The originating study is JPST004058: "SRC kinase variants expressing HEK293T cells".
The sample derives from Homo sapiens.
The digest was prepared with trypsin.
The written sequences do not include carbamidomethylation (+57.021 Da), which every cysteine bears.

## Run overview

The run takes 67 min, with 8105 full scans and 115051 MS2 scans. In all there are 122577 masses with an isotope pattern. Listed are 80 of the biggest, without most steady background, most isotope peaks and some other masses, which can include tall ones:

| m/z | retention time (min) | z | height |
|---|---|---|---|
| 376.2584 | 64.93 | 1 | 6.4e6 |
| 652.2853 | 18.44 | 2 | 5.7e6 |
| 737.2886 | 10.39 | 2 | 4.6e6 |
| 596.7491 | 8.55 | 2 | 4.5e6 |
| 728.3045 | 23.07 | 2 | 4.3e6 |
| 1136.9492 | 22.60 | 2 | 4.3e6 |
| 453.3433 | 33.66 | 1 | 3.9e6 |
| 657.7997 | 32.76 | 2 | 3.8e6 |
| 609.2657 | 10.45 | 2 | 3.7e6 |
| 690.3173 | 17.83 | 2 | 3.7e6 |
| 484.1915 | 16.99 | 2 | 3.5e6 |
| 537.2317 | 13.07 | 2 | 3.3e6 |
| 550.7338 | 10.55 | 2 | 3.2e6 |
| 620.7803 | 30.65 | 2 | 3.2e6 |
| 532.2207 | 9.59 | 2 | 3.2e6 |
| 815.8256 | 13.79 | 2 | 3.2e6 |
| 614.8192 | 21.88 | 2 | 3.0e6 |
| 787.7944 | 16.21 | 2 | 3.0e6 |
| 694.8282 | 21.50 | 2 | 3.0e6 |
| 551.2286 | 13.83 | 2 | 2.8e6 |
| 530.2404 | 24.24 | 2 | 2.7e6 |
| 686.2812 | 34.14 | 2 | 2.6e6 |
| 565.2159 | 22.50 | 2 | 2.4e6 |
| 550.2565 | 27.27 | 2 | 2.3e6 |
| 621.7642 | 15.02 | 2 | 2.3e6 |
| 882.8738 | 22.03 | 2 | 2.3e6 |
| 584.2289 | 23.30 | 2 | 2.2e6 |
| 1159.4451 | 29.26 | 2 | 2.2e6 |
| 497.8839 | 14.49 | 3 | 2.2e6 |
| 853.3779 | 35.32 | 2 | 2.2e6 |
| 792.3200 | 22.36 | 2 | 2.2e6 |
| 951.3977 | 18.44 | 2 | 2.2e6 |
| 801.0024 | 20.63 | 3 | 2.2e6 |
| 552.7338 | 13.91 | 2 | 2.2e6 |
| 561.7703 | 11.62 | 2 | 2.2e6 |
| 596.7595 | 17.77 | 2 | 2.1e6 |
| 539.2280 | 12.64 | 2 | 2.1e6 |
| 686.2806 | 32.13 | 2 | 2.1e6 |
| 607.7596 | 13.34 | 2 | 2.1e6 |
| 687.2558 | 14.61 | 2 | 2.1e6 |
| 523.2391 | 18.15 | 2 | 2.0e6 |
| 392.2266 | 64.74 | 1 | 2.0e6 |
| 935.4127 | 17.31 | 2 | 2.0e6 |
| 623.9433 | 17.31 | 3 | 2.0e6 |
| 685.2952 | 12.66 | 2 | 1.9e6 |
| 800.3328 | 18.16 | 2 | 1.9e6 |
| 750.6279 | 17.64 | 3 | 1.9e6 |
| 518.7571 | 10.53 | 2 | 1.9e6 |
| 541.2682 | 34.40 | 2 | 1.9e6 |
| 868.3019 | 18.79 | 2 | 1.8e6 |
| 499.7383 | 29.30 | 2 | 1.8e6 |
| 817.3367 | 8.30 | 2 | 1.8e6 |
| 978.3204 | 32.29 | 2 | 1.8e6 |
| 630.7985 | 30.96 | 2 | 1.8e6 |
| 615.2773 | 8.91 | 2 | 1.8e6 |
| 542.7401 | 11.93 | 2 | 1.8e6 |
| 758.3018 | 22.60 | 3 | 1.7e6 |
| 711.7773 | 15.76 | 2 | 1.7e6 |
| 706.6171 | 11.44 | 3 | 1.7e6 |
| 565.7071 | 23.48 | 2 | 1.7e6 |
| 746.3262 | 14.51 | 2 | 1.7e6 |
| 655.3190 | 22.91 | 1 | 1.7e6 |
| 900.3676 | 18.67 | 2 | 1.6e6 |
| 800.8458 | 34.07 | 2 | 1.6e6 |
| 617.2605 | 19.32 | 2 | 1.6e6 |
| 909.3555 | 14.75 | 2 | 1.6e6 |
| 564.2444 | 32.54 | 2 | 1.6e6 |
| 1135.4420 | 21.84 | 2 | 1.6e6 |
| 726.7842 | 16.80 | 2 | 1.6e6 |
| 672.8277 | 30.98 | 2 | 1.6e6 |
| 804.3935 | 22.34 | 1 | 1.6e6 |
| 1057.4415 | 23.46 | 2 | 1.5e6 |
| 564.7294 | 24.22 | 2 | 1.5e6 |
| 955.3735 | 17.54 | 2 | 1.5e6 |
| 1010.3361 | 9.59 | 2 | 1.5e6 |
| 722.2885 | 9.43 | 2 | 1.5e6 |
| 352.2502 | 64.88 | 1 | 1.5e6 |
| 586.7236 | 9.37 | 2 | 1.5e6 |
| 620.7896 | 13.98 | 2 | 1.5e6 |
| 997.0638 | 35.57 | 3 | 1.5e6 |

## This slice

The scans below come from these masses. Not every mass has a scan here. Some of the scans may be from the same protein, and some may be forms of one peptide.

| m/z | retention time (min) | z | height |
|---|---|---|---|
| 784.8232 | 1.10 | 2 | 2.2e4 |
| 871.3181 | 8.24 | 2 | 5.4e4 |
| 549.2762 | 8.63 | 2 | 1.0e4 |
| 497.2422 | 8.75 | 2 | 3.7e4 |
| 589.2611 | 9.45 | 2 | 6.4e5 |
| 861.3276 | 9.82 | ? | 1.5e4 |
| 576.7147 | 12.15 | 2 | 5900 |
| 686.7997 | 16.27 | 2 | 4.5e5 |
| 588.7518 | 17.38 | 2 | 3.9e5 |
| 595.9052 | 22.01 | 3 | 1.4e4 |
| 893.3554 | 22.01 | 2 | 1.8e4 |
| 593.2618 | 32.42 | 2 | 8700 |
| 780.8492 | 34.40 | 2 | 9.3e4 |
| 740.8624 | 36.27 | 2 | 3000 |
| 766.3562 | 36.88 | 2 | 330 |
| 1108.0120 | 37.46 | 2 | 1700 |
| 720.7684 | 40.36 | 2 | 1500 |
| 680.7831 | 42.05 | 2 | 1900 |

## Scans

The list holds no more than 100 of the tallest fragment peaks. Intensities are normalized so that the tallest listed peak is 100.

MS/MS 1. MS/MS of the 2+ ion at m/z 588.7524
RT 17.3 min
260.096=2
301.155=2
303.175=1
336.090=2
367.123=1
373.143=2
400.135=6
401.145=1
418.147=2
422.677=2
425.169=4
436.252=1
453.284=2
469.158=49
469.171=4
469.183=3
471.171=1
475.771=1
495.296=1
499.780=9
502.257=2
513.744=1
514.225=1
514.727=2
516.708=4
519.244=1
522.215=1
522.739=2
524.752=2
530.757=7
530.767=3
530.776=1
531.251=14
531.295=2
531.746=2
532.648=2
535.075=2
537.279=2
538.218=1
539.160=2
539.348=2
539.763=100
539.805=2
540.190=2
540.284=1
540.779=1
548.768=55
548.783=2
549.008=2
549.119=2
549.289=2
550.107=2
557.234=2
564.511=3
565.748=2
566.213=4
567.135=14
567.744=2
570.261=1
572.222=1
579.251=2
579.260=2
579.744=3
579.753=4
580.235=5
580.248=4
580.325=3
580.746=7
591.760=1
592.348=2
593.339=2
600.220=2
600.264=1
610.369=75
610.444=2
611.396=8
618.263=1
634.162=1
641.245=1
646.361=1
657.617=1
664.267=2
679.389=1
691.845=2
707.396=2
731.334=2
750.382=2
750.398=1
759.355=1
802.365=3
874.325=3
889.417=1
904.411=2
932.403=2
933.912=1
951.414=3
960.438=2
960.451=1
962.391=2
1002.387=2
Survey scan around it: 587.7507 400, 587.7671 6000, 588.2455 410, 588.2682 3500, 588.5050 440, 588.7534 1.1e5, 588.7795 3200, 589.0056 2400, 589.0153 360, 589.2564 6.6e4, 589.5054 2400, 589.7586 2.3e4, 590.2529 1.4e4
Sequence: RY(+79.97)S(+79.97)PPIQR - very high
Source protein: Serine/arginine repetitive matrix protein 1 (SRRM1, Q8IYB3)
Matched peaks:
y2: 303.175
b2: 400.135
internal PPIQ: 436.252
b3-98: 469.158
prec-98(2+): 539.763
b3-18: 549.119
b3-17: 550.107
b4-98: 566.213
b3: 567.135
prec-18(2+): 579.744
prec-17(2+): 580.235
prec-18(2+) M+1: 580.248
y5-17: 593.339
y5: 610.369
y6-98: 679.389
y6-18: 759.355
b6: 874.325
b7-98: 904.411
b7: 1002.387

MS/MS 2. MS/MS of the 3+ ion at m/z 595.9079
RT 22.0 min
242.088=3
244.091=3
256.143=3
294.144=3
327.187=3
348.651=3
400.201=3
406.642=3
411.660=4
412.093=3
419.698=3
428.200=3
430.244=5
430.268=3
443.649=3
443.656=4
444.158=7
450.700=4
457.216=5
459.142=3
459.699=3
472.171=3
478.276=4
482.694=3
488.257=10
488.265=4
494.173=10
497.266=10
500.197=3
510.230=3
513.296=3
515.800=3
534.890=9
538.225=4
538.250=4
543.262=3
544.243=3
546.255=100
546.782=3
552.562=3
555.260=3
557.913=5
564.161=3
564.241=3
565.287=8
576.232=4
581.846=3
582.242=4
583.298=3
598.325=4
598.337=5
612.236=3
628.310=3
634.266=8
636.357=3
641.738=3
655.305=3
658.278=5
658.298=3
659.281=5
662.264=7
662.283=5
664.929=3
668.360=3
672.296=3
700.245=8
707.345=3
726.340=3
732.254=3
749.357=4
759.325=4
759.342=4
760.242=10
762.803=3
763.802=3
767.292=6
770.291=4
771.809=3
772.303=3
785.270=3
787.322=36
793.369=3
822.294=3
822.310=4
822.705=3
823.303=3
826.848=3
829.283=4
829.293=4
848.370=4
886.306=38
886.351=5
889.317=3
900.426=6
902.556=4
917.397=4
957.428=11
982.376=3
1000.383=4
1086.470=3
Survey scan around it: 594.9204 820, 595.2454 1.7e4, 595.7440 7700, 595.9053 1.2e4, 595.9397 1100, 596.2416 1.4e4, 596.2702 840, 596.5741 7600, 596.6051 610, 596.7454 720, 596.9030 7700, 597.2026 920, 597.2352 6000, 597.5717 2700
Sequence: DQREEELGEY(+79.97)YM(+15.99)K - high; alternatively DQREEELGEYY(+79.97)M(+15.99)K - very low
The fragments leave the site open.
Source protein: Transcription elongation factor SPT5 (SUPT5H, O00267)
Matched peaks, taking the likeliest candidate:
b2: 244.091
y2: 294.144
y6(2+): 443.656
b7(2+): 450.700
y3: 457.216
y7(2+): 500.197
b5: 658.278
y4: 700.245
a6: 759.325
y11-18(2+): 762.803
b6-17: 770.291
y11(2+): 771.809
b6: 787.322
y6-64: 822.310
y5: 829.283
y6: 886.306
b8: 957.428
b9: 1086.470

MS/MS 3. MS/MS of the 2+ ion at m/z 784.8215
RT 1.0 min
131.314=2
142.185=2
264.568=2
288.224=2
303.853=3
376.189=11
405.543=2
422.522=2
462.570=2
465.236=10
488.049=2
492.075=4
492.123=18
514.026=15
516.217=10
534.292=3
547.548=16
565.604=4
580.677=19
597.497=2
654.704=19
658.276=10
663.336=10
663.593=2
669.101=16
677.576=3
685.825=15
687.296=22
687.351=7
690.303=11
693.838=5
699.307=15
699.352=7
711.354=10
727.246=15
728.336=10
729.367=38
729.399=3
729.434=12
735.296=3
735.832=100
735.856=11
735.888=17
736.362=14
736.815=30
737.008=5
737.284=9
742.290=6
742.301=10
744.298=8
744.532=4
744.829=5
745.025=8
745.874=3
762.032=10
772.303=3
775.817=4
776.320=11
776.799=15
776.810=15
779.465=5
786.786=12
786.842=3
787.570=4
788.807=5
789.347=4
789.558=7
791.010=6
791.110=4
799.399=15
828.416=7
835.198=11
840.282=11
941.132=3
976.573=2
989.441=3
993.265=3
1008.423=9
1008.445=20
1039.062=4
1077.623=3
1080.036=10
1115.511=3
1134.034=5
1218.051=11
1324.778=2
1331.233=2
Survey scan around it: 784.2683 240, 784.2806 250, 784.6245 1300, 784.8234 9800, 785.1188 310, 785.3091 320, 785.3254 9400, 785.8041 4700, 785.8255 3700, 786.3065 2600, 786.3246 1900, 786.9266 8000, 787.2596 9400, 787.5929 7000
Sequence: TRHS(+79.97)PT(+79.97)PQQSNR - very low; alternatively T(+79.97)RHSPT(+79.97)PQQSNR - very low; alternatively T(+79.97)RHS(+79.97)PTPQQSNR - very low
The fragments leave the site open.
Source protein: Serine/arginine repetitive matrix protein 1 (SRRM1, Q8IYB3), if the peptide is right
Matched peaks, taking the likeliest candidate:
y3: 376.189
y6-18: 711.354
y6: 729.367
prec-98(2+): 735.832
b6-98: 742.301
prec-18(2+): 775.817
prec-17(2+): 776.320
b6: 840.282

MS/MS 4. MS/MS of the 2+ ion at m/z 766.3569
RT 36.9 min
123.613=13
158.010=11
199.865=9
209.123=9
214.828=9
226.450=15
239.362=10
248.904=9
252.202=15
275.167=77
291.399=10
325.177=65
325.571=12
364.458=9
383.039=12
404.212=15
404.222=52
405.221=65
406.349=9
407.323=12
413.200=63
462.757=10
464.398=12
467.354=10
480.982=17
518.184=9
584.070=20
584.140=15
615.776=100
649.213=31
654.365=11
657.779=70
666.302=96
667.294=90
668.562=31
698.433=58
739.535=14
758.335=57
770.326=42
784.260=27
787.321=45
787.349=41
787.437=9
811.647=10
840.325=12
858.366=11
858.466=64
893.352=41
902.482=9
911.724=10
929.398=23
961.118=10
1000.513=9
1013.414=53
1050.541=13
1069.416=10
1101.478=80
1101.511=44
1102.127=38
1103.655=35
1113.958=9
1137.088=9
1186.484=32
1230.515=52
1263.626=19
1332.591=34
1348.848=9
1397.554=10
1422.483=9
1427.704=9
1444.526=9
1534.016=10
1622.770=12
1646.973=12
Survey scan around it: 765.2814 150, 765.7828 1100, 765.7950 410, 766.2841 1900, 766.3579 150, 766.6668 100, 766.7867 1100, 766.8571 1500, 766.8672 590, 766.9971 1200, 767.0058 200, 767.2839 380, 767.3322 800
Sequence: SLTEY(+79.97)LQNVEQK - very high
Source protein: Kinesin-1 heavy chain (KIF5B, P33176)
Matched peaks:
y2: 275.167
y3: 404.212
b4-18: 413.200
y9(2+): 615.776
y10-17(2+): 657.779
y10(2+): 666.302
b6: 787.321
y7: 858.466
y8: 1101.511

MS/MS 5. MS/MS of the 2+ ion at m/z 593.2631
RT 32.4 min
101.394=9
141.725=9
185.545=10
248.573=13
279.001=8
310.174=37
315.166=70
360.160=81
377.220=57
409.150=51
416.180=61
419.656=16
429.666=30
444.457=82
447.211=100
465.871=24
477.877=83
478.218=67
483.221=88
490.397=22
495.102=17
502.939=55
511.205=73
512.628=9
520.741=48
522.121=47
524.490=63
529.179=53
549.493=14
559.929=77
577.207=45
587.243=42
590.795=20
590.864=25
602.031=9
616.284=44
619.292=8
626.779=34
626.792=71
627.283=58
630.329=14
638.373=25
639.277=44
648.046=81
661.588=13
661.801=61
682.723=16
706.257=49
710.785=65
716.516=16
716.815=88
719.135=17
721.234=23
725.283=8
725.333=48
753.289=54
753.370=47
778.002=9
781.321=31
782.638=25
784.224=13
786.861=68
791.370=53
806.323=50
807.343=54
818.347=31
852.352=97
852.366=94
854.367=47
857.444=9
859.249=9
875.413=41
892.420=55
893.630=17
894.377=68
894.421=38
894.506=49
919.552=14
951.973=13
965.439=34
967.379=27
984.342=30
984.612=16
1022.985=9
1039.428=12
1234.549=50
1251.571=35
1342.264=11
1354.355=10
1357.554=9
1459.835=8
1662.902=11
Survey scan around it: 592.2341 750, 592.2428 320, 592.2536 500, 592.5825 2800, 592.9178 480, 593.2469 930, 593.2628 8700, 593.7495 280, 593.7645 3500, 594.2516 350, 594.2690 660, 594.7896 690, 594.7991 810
Sequence: GYIY(+79.97)VEAYK - high
Source protein: Transcription elongation factor SPT5 (SUPT5H, O00267)
Matched peaks:
y2: 310.174
y7(2+): 483.221
b4: 577.207
y6: 852.352
y7: 965.439
b8: 1039.428

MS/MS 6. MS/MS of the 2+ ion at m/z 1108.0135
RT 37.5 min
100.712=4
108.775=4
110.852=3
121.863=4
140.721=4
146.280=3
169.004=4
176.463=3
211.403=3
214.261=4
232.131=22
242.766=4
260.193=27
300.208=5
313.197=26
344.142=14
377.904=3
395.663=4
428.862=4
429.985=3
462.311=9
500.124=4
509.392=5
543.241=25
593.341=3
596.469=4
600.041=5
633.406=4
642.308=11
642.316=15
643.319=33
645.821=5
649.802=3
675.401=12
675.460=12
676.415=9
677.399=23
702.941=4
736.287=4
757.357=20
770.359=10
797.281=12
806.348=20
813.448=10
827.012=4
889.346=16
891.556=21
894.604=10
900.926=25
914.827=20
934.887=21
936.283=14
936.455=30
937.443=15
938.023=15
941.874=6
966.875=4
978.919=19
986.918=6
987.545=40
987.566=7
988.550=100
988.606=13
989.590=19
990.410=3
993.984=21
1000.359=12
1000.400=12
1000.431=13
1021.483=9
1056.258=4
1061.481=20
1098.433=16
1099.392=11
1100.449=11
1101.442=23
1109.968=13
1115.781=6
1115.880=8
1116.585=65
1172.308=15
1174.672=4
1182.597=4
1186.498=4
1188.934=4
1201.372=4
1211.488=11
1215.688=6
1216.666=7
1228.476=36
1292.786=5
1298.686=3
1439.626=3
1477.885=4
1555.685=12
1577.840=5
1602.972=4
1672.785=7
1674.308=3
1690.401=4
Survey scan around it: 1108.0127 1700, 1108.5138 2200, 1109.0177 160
Sequence: DDIAQVDY(+79.97)VEPSQNTISLK - very high
Source protein: Transcription elongation factor SPT5 (SUPT5H, O00267)
Matched peaks:
y2: 260.193
b3: 344.142
b5: 543.241
b6: 642.308
y6: 675.401
y15(2+): 900.926
y16(2+): 936.455
y9: 987.545
b8: 1000.359
y10: 1116.585
b10: 1228.476
y13-18: 1555.685
y14: 1672.785

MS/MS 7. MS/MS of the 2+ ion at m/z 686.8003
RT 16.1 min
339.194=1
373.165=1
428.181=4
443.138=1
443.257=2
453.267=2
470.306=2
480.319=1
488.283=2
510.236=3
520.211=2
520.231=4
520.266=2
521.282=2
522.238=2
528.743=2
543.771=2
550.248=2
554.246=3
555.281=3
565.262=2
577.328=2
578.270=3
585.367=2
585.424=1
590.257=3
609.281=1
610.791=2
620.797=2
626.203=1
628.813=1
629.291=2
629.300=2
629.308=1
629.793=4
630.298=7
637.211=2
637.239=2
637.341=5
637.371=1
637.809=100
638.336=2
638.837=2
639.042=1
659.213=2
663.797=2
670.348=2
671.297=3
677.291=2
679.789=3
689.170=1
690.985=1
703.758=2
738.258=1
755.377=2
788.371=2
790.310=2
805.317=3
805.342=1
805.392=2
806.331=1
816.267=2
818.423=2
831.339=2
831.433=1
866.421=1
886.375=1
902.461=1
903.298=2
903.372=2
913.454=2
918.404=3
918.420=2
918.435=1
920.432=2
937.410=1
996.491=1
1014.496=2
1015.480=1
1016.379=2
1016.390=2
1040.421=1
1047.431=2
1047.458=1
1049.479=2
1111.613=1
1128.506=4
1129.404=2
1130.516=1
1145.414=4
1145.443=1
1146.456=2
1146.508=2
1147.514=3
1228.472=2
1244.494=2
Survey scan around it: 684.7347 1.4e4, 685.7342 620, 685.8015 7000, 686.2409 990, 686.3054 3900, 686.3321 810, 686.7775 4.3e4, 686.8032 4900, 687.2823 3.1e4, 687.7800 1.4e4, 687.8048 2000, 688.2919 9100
Sequence: KVELSES(+79.97)EEDK - high; alternatively KVELS(+79.97)ESEEDK - very low
The fragments leave the site open.
Source protein: Serine/arginine repetitive matrix protein 1 (SRRM1, Q8IYB3)
Matched peaks, taking the likeliest candidate:
y3-18: 373.165
b4-17: 453.267
b4: 470.306
y4: 520.231
prec-98(2+): 637.809
y7-98: 805.317
y6: 816.267
y7: 903.298
y8-98: 918.404
y8: 1016.379
y9-98: 1047.458
b10-98: 1128.506
y9: 1145.414
y10-98: 1146.508
y10-98 M+1: 1147.514
y10: 1244.494

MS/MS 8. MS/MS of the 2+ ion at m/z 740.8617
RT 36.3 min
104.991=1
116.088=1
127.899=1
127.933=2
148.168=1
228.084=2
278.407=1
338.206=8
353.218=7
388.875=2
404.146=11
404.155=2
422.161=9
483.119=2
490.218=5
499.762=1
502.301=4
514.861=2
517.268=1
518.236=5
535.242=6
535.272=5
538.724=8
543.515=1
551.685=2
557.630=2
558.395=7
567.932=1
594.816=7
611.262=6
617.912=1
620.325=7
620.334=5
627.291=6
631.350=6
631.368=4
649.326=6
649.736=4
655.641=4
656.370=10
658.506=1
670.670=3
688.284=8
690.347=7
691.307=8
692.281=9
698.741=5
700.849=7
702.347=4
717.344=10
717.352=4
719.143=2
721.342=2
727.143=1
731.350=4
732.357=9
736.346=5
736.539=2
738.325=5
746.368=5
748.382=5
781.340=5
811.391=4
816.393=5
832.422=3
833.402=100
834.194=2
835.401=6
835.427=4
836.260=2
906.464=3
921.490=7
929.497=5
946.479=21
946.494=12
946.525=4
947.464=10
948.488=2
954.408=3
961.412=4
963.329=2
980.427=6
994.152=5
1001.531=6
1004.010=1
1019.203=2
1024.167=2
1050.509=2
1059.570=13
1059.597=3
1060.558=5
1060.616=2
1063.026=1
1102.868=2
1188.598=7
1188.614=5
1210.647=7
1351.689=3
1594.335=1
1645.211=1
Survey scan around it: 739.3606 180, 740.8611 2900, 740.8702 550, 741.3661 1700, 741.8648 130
Sequence: EYELLSDELNQK - very high
Source protein: Kinesin-1 heavy chain (KIF5B, P33176)
Matched peaks:
b3-18: 404.146
b3: 422.161
y4: 502.301
b4: 535.242
y10(2+): 594.816
y5: 631.350
b6-18: 717.344
prec-17(2+): 732.357
y6: 746.368
y7: 833.402
y8: 946.479
b8-18: 961.412
y9: 1059.570
y10: 1188.614
y11: 1351.689

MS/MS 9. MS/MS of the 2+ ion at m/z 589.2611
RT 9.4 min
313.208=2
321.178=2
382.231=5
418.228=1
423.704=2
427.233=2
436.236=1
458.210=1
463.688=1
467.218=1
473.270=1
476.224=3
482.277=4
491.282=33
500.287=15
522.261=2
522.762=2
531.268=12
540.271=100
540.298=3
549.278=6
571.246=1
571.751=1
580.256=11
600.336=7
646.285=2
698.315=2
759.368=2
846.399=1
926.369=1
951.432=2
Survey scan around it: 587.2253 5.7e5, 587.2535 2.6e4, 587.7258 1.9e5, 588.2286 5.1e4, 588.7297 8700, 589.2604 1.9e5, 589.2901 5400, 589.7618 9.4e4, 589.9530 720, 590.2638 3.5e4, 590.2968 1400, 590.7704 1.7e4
Sequence: RRS(+79.97)PS(+79.97)LSSK - very high
Source protein: Serine/arginine repetitive matrix protein 1 (SRRM1, Q8IYB3)
Matched peaks:
b2: 313.208
y3: 321.178
b3-98: 382.231
b7-98(2+): 423.704
b7-18(2+): 463.688
b8-98(2+): 467.218
prec-98(2+): 540.271
prec-18(2+): 580.256
y6-98: 600.336
b5-98: 646.285
y6: 698.315
b6-98: 759.368
b7-98: 846.399
b7-18: 926.369

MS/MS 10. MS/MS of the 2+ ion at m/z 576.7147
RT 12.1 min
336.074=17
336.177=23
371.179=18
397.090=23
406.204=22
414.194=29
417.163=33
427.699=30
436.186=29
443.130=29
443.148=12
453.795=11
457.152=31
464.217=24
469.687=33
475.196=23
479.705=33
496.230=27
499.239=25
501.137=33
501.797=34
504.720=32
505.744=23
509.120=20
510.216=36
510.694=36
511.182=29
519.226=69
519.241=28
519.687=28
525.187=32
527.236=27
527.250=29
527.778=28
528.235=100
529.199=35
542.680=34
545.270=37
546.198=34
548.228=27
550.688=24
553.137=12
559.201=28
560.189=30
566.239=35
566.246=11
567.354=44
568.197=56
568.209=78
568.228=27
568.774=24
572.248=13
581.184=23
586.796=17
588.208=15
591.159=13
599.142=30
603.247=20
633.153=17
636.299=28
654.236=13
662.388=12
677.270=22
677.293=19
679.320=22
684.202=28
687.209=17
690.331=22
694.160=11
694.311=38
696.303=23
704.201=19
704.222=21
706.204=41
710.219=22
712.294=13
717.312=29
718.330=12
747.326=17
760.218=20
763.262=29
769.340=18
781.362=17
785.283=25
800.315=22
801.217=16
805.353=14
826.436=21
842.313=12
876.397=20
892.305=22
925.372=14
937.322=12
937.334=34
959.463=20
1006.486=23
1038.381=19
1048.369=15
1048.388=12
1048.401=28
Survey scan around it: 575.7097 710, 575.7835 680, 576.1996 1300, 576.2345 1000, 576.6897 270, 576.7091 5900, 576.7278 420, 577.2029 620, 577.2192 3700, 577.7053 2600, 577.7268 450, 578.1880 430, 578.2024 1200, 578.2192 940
Sequence: NTY(+79.97)QCAMGK - moderate; alternatively NT(+79.97)YQCAMGK - very low
The fragments leave the site open.
Source protein: DNA-directed RNA polymerase III subunit RPC2 (POLR3B, Q9NW08)
Matched peaks, taking the likeliest candidate:
y8-18(2+): 510.694
y8-17(2+): 511.182
y8(2+): 519.687
y5: 566.246
prec-17(2+): 568.197
y6-17: 677.270
y6: 694.311
y7: 937.334
y8: 1038.381

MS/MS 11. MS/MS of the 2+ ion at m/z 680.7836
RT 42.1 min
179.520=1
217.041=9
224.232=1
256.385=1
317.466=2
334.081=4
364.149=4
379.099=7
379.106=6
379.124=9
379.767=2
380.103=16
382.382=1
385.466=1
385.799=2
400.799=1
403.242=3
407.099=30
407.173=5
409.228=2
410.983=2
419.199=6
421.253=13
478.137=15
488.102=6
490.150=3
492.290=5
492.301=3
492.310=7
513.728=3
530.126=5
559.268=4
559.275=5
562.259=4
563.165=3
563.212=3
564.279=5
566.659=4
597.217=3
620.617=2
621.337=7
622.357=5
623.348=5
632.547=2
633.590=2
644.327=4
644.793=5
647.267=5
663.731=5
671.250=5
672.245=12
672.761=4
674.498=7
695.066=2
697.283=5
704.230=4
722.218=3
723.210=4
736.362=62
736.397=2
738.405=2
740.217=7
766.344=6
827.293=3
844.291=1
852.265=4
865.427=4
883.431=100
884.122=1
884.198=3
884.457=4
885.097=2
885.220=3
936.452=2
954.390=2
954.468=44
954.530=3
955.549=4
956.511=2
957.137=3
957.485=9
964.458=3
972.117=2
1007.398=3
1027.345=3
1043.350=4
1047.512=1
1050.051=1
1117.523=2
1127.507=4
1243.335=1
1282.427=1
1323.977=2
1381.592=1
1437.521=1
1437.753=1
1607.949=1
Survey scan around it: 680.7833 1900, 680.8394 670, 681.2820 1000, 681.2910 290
Sequence: Y(+79.97)YAFDEAFVR - very high
Source protein: Acidic fibroblast growth factor intracellular-binding protein (FIBP, O43427)
Matched peaks:
a2: 379.106
y3-18: 403.242
b2: 407.099
y3: 421.253
b3: 478.137
y4: 492.290
y9(2+): 559.268
y5: 621.337
b5-18: 722.218
y6: 736.362
y7-18: 865.427
y7: 883.431
y8-18: 936.452
y8: 954.468
y9: 1117.523

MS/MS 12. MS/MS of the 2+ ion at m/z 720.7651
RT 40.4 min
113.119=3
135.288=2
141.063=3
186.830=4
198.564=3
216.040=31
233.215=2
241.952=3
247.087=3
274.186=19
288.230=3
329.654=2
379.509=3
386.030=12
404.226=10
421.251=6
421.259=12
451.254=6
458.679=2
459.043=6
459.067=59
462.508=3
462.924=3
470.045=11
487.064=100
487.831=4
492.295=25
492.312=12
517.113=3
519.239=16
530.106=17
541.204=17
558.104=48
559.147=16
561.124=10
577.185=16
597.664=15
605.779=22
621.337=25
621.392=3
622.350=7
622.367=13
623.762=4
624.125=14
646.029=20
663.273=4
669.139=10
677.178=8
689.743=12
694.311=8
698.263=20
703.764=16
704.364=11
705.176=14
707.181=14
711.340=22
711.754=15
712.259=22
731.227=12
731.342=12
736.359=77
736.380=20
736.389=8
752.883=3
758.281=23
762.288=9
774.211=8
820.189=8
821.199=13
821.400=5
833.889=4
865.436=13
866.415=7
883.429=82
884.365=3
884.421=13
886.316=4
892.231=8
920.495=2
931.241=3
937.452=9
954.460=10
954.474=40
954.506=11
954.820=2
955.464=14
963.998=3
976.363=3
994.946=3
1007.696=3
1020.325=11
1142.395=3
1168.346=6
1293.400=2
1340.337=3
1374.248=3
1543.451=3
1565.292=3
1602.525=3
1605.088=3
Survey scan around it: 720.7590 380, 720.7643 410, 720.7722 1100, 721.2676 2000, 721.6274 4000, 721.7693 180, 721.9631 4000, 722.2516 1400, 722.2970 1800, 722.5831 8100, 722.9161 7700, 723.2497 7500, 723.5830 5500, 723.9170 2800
Relative to scan 11, this peptide measures about 79.96 Da heavier. The peaks in common include that scan's y3, y4, y5, y6, y7 and y8. Moved by the same mass: scan 11's b2 to 487.064, b3 to 558.104.
Sequence: Y(+79.97)Y(+79.97)AFDEAFVR - very high
Source protein: Acidic fibroblast growth factor intracellular-binding protein (FIBP, O43427)
Matched peaks:
a1: 216.040
y2: 274.186
y3-17: 404.226
y3: 421.259
a2: 459.067
b2: 487.064
y4: 492.295
a3: 530.106
b3: 558.104
y5: 621.337
a4: 677.178
b4: 705.176
prec-18(2+): 711.754
prec-17(2+): 712.259
y6: 736.359
b5: 820.189
y7-18: 865.436
y7-17: 866.415
y7: 883.429
b6-18: 931.241
y8-17: 937.452
y8: 954.474

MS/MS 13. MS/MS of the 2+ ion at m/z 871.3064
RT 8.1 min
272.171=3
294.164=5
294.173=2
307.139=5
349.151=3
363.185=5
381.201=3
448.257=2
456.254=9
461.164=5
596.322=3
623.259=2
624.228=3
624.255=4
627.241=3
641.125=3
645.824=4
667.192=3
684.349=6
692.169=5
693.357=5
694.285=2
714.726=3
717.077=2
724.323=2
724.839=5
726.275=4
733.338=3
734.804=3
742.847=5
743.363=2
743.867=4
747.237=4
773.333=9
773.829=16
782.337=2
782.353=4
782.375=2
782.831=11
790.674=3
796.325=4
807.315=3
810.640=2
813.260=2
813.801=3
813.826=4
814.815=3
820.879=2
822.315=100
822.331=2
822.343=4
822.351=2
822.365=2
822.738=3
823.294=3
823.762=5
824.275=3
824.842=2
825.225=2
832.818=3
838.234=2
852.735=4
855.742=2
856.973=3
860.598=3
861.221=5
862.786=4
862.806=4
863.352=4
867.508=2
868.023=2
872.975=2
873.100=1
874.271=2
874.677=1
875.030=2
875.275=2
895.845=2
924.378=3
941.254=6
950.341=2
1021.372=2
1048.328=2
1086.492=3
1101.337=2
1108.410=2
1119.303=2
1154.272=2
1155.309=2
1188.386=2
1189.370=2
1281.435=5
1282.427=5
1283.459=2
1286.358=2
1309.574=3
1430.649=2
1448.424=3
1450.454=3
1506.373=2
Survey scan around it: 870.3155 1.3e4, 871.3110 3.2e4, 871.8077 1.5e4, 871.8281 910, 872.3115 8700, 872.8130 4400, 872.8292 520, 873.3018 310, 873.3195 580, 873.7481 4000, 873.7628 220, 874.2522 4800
Sequence: RHS(+79.97)PS(+79.97)RS(+79.97)AS(+79.97)PSPR - high; alternatively RHS(+79.97)PS(+79.97)RS(+79.97)ASPS(+79.97)PR - very low
The fragments leave the site open.
Source protein: Serine/arginine repetitive matrix protein 1 (SRRM1, Q8IYB3)
Matched peaks, taking the likeliest candidate:
y2: 272.171
b2: 294.164
b3-98: 363.185
y4: 456.254
b3: 461.164
y6-98: 596.322
y5: 623.259
b5-98: 627.241
y6: 694.285
prec-98(2+): 822.315
prec-17(2+): 862.786
b7-98: 950.341
b8-98: 1021.372
b7: 1048.328
b8-18: 1101.337
b9-98: 1188.386
y10: 1281.435
b9: 1286.358
y11: 1448.424

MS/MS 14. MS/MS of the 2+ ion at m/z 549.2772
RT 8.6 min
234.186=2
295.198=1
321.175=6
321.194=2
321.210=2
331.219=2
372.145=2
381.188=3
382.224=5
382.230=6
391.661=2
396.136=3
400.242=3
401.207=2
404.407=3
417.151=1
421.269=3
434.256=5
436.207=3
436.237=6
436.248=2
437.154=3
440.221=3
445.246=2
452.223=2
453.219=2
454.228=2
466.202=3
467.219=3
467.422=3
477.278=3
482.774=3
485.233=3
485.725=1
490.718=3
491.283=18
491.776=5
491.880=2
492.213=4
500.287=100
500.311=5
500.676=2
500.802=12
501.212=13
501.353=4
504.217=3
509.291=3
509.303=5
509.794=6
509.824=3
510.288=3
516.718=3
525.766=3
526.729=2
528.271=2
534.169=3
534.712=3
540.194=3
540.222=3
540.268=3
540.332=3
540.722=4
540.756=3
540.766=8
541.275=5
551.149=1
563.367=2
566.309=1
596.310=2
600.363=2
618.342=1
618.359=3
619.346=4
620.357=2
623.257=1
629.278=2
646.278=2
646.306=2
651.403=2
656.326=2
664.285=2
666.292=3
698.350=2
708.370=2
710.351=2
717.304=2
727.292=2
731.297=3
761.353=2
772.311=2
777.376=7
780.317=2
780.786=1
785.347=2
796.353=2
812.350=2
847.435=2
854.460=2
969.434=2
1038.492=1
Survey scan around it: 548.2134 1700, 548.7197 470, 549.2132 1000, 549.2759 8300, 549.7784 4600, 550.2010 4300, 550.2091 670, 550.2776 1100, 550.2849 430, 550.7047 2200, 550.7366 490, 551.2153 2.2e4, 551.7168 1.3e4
Sequence: RRS(+79.97)PSLSSK - high
Source protein: Serine/arginine repetitive matrix protein 1 (SRRM1, Q8IYB3)
Matched peaks:
b2-18: 295.198
y3: 321.175
b3-98: 382.230
y4: 434.256
b8-18(2+): 467.219
prec-98(2+): 500.287
prec-18(2+): 540.268
prec-17(2+): 540.766
b5-98: 566.309
y6: 618.342
b5-18: 646.278
b5: 664.285
b6: 777.376
y7: 785.347

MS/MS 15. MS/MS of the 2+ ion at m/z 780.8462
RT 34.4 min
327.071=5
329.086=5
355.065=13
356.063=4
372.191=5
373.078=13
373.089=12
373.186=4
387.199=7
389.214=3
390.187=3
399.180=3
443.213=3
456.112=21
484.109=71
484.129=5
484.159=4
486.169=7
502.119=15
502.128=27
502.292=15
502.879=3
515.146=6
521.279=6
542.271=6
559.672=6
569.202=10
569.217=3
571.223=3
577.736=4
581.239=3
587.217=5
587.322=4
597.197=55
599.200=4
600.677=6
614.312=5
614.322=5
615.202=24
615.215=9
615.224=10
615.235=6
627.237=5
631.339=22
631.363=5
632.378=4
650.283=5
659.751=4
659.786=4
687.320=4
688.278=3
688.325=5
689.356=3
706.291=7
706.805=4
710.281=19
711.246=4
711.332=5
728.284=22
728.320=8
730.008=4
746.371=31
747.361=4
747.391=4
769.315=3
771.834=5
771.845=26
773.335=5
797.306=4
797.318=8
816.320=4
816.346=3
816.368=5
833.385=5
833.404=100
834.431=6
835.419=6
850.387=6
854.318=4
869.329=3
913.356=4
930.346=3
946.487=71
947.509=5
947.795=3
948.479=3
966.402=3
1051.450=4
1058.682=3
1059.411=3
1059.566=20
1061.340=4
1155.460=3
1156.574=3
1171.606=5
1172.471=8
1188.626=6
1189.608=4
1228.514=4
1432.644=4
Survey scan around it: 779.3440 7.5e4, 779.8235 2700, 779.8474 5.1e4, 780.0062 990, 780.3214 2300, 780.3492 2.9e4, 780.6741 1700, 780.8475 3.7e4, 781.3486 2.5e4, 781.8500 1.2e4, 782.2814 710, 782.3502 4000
Relative to scan 8, this peptide measures about 79.97 Da heavier. Recurring here: scan 8's y4, y5, y6, y7, y8, y9 and y10. Moved by the same mass: that scan's b3 to 502.119, b4 to 615.202.
Sequence: EY(+79.97)ELLSDELNQK - very high
Source protein: Kinesin-1 heavy chain (KIF5B, P33176)
Matched peaks:
b2-18: 355.065
y3-17: 372.191
b2: 373.078
y3: 389.214
b3-18: 484.109
b3: 502.119
y4: 502.292
y9-18(2+): 521.279
b4-18: 597.197
y5-17: 614.312
b4: 615.202
y5: 631.339
b5-18: 710.281
b5: 728.284
y6: 746.371
prec-18(2+): 771.845
b6-18: 797.318
y7-17: 816.368
y7: 833.404
b7: 930.346
y8: 946.487
b8: 1059.411
y9: 1059.566
b9: 1172.471
y10: 1188.626

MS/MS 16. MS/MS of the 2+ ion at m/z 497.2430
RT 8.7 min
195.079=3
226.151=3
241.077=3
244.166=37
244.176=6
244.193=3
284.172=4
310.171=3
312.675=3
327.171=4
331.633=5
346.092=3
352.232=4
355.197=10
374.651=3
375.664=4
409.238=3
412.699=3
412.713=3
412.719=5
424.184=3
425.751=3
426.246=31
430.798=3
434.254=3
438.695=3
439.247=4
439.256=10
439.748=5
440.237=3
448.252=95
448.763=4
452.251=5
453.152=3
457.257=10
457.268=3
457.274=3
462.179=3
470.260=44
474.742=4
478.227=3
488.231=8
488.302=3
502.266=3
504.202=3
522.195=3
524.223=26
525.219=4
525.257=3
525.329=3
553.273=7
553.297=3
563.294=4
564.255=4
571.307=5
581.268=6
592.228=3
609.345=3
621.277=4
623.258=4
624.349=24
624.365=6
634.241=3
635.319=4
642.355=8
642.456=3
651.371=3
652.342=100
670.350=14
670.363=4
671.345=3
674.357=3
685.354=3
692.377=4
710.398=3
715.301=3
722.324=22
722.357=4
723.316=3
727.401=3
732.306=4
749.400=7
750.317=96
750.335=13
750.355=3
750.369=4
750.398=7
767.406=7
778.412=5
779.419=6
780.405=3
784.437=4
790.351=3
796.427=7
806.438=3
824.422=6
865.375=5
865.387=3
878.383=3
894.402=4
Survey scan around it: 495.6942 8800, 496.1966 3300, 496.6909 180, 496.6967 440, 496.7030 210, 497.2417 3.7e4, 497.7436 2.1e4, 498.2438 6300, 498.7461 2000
Sequence: VS(+79.97)RTPEPK - high; alternatively VSRT(+79.97)PEPK - very low
The fragments leave the site open.
Source protein: Serine/arginine repetitive matrix protein 1 (SRRM1, Q8IYB3)
Matched peaks, taking the likeliest candidate:
y2: 244.166
y3-18: 355.197
b6(2+): 375.664
b7(2+): 424.184
b4-98: 426.246
y7-18(2+): 438.695
prec-98(2+): 448.252
y4-18: 452.251
y4: 470.260
prec-18(2+): 488.231
b4: 524.223
y5-18: 553.297
y5: 571.307
b5: 621.277
b6-98: 652.342
a6: 722.324
y6: 727.401
b6-18: 732.306
b7-98: 749.400
b6: 750.317
y7-98: 796.427
y7: 894.402

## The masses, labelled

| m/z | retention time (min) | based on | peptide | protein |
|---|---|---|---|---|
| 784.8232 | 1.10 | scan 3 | TRHS(+79.97)PT(+79.97)PQQSNR (only a guess) | SRRM1, if the peptide is right |
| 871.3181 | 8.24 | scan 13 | RHS(+79.97)PS(+79.97)RS(+79.97)AS(+79.97)PSPR (site uncertain) | SRRM1 |
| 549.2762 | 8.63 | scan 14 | RRS(+79.97)PSLSSK | SRRM1 |
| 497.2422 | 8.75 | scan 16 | VS(+79.97)RTPEPK (site uncertain) | SRRM1 |
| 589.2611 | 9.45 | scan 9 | RRS(+79.97)PS(+79.97)LSSK | SRRM1 |
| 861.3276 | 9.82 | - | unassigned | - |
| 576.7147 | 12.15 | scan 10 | NTY(+79.97)QCAMGK (site uncertain) | POLR3B |
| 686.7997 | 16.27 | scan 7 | KVELSES(+79.97)EEDK (site uncertain) | SRRM1 |
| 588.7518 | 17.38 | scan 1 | RY(+79.97)S(+79.97)PPIQR | SRRM1 |
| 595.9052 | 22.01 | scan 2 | DQREEELGEY(+79.97)YM(+15.99)K (site uncertain) | SUPT5H |
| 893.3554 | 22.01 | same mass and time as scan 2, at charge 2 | DQREEELGEY(+79.97)YM(+15.99)K (site uncertain) | SUPT5H |
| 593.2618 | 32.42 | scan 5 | GYIY(+79.97)VEAYK | SUPT5H |
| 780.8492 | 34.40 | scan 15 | EY(+79.97)ELLSDELNQK | KIF5B |
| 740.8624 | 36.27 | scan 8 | EYELLSDELNQK | KIF5B |
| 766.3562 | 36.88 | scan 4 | SLTEY(+79.97)LQNVEQK | KIF5B |
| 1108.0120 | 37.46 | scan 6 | DDIAQVDY(+79.97)VEPSQNTISLK | SUPT5H |
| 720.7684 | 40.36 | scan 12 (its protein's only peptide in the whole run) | Y(+79.97)Y(+79.97)AFDEAFVR | FIBP (rests on one peptide) |
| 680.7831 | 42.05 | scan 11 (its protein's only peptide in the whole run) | Y(+79.97)YAFDEAFVR | FIBP (rests on one peptide) |

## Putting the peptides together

- Scans 1, 7, 9, 13, 14 and 16: 5 peptides of Serine/arginine repetitive matrix protein 1 (SRRM1, Q8IYB3). These scans cover residues 459-469, 522-534, 595-602, 651-659 and 724-731 of its 904 residues. Scan 3 may belong here too.
- Scans 2, 5 and 6: 3 peptides of Transcription elongation factor SPT5 (SUPT5H, O00267). These scans cover residues 131-143, 223-231 and 288-306 of its 1087 residues.
- Scans 4, 8 and 15: 2 peptides of Kinesin-1 heavy chain (KIF5B, P33176). These scans cover residues 515-526 and 645-656 of its 963 residues.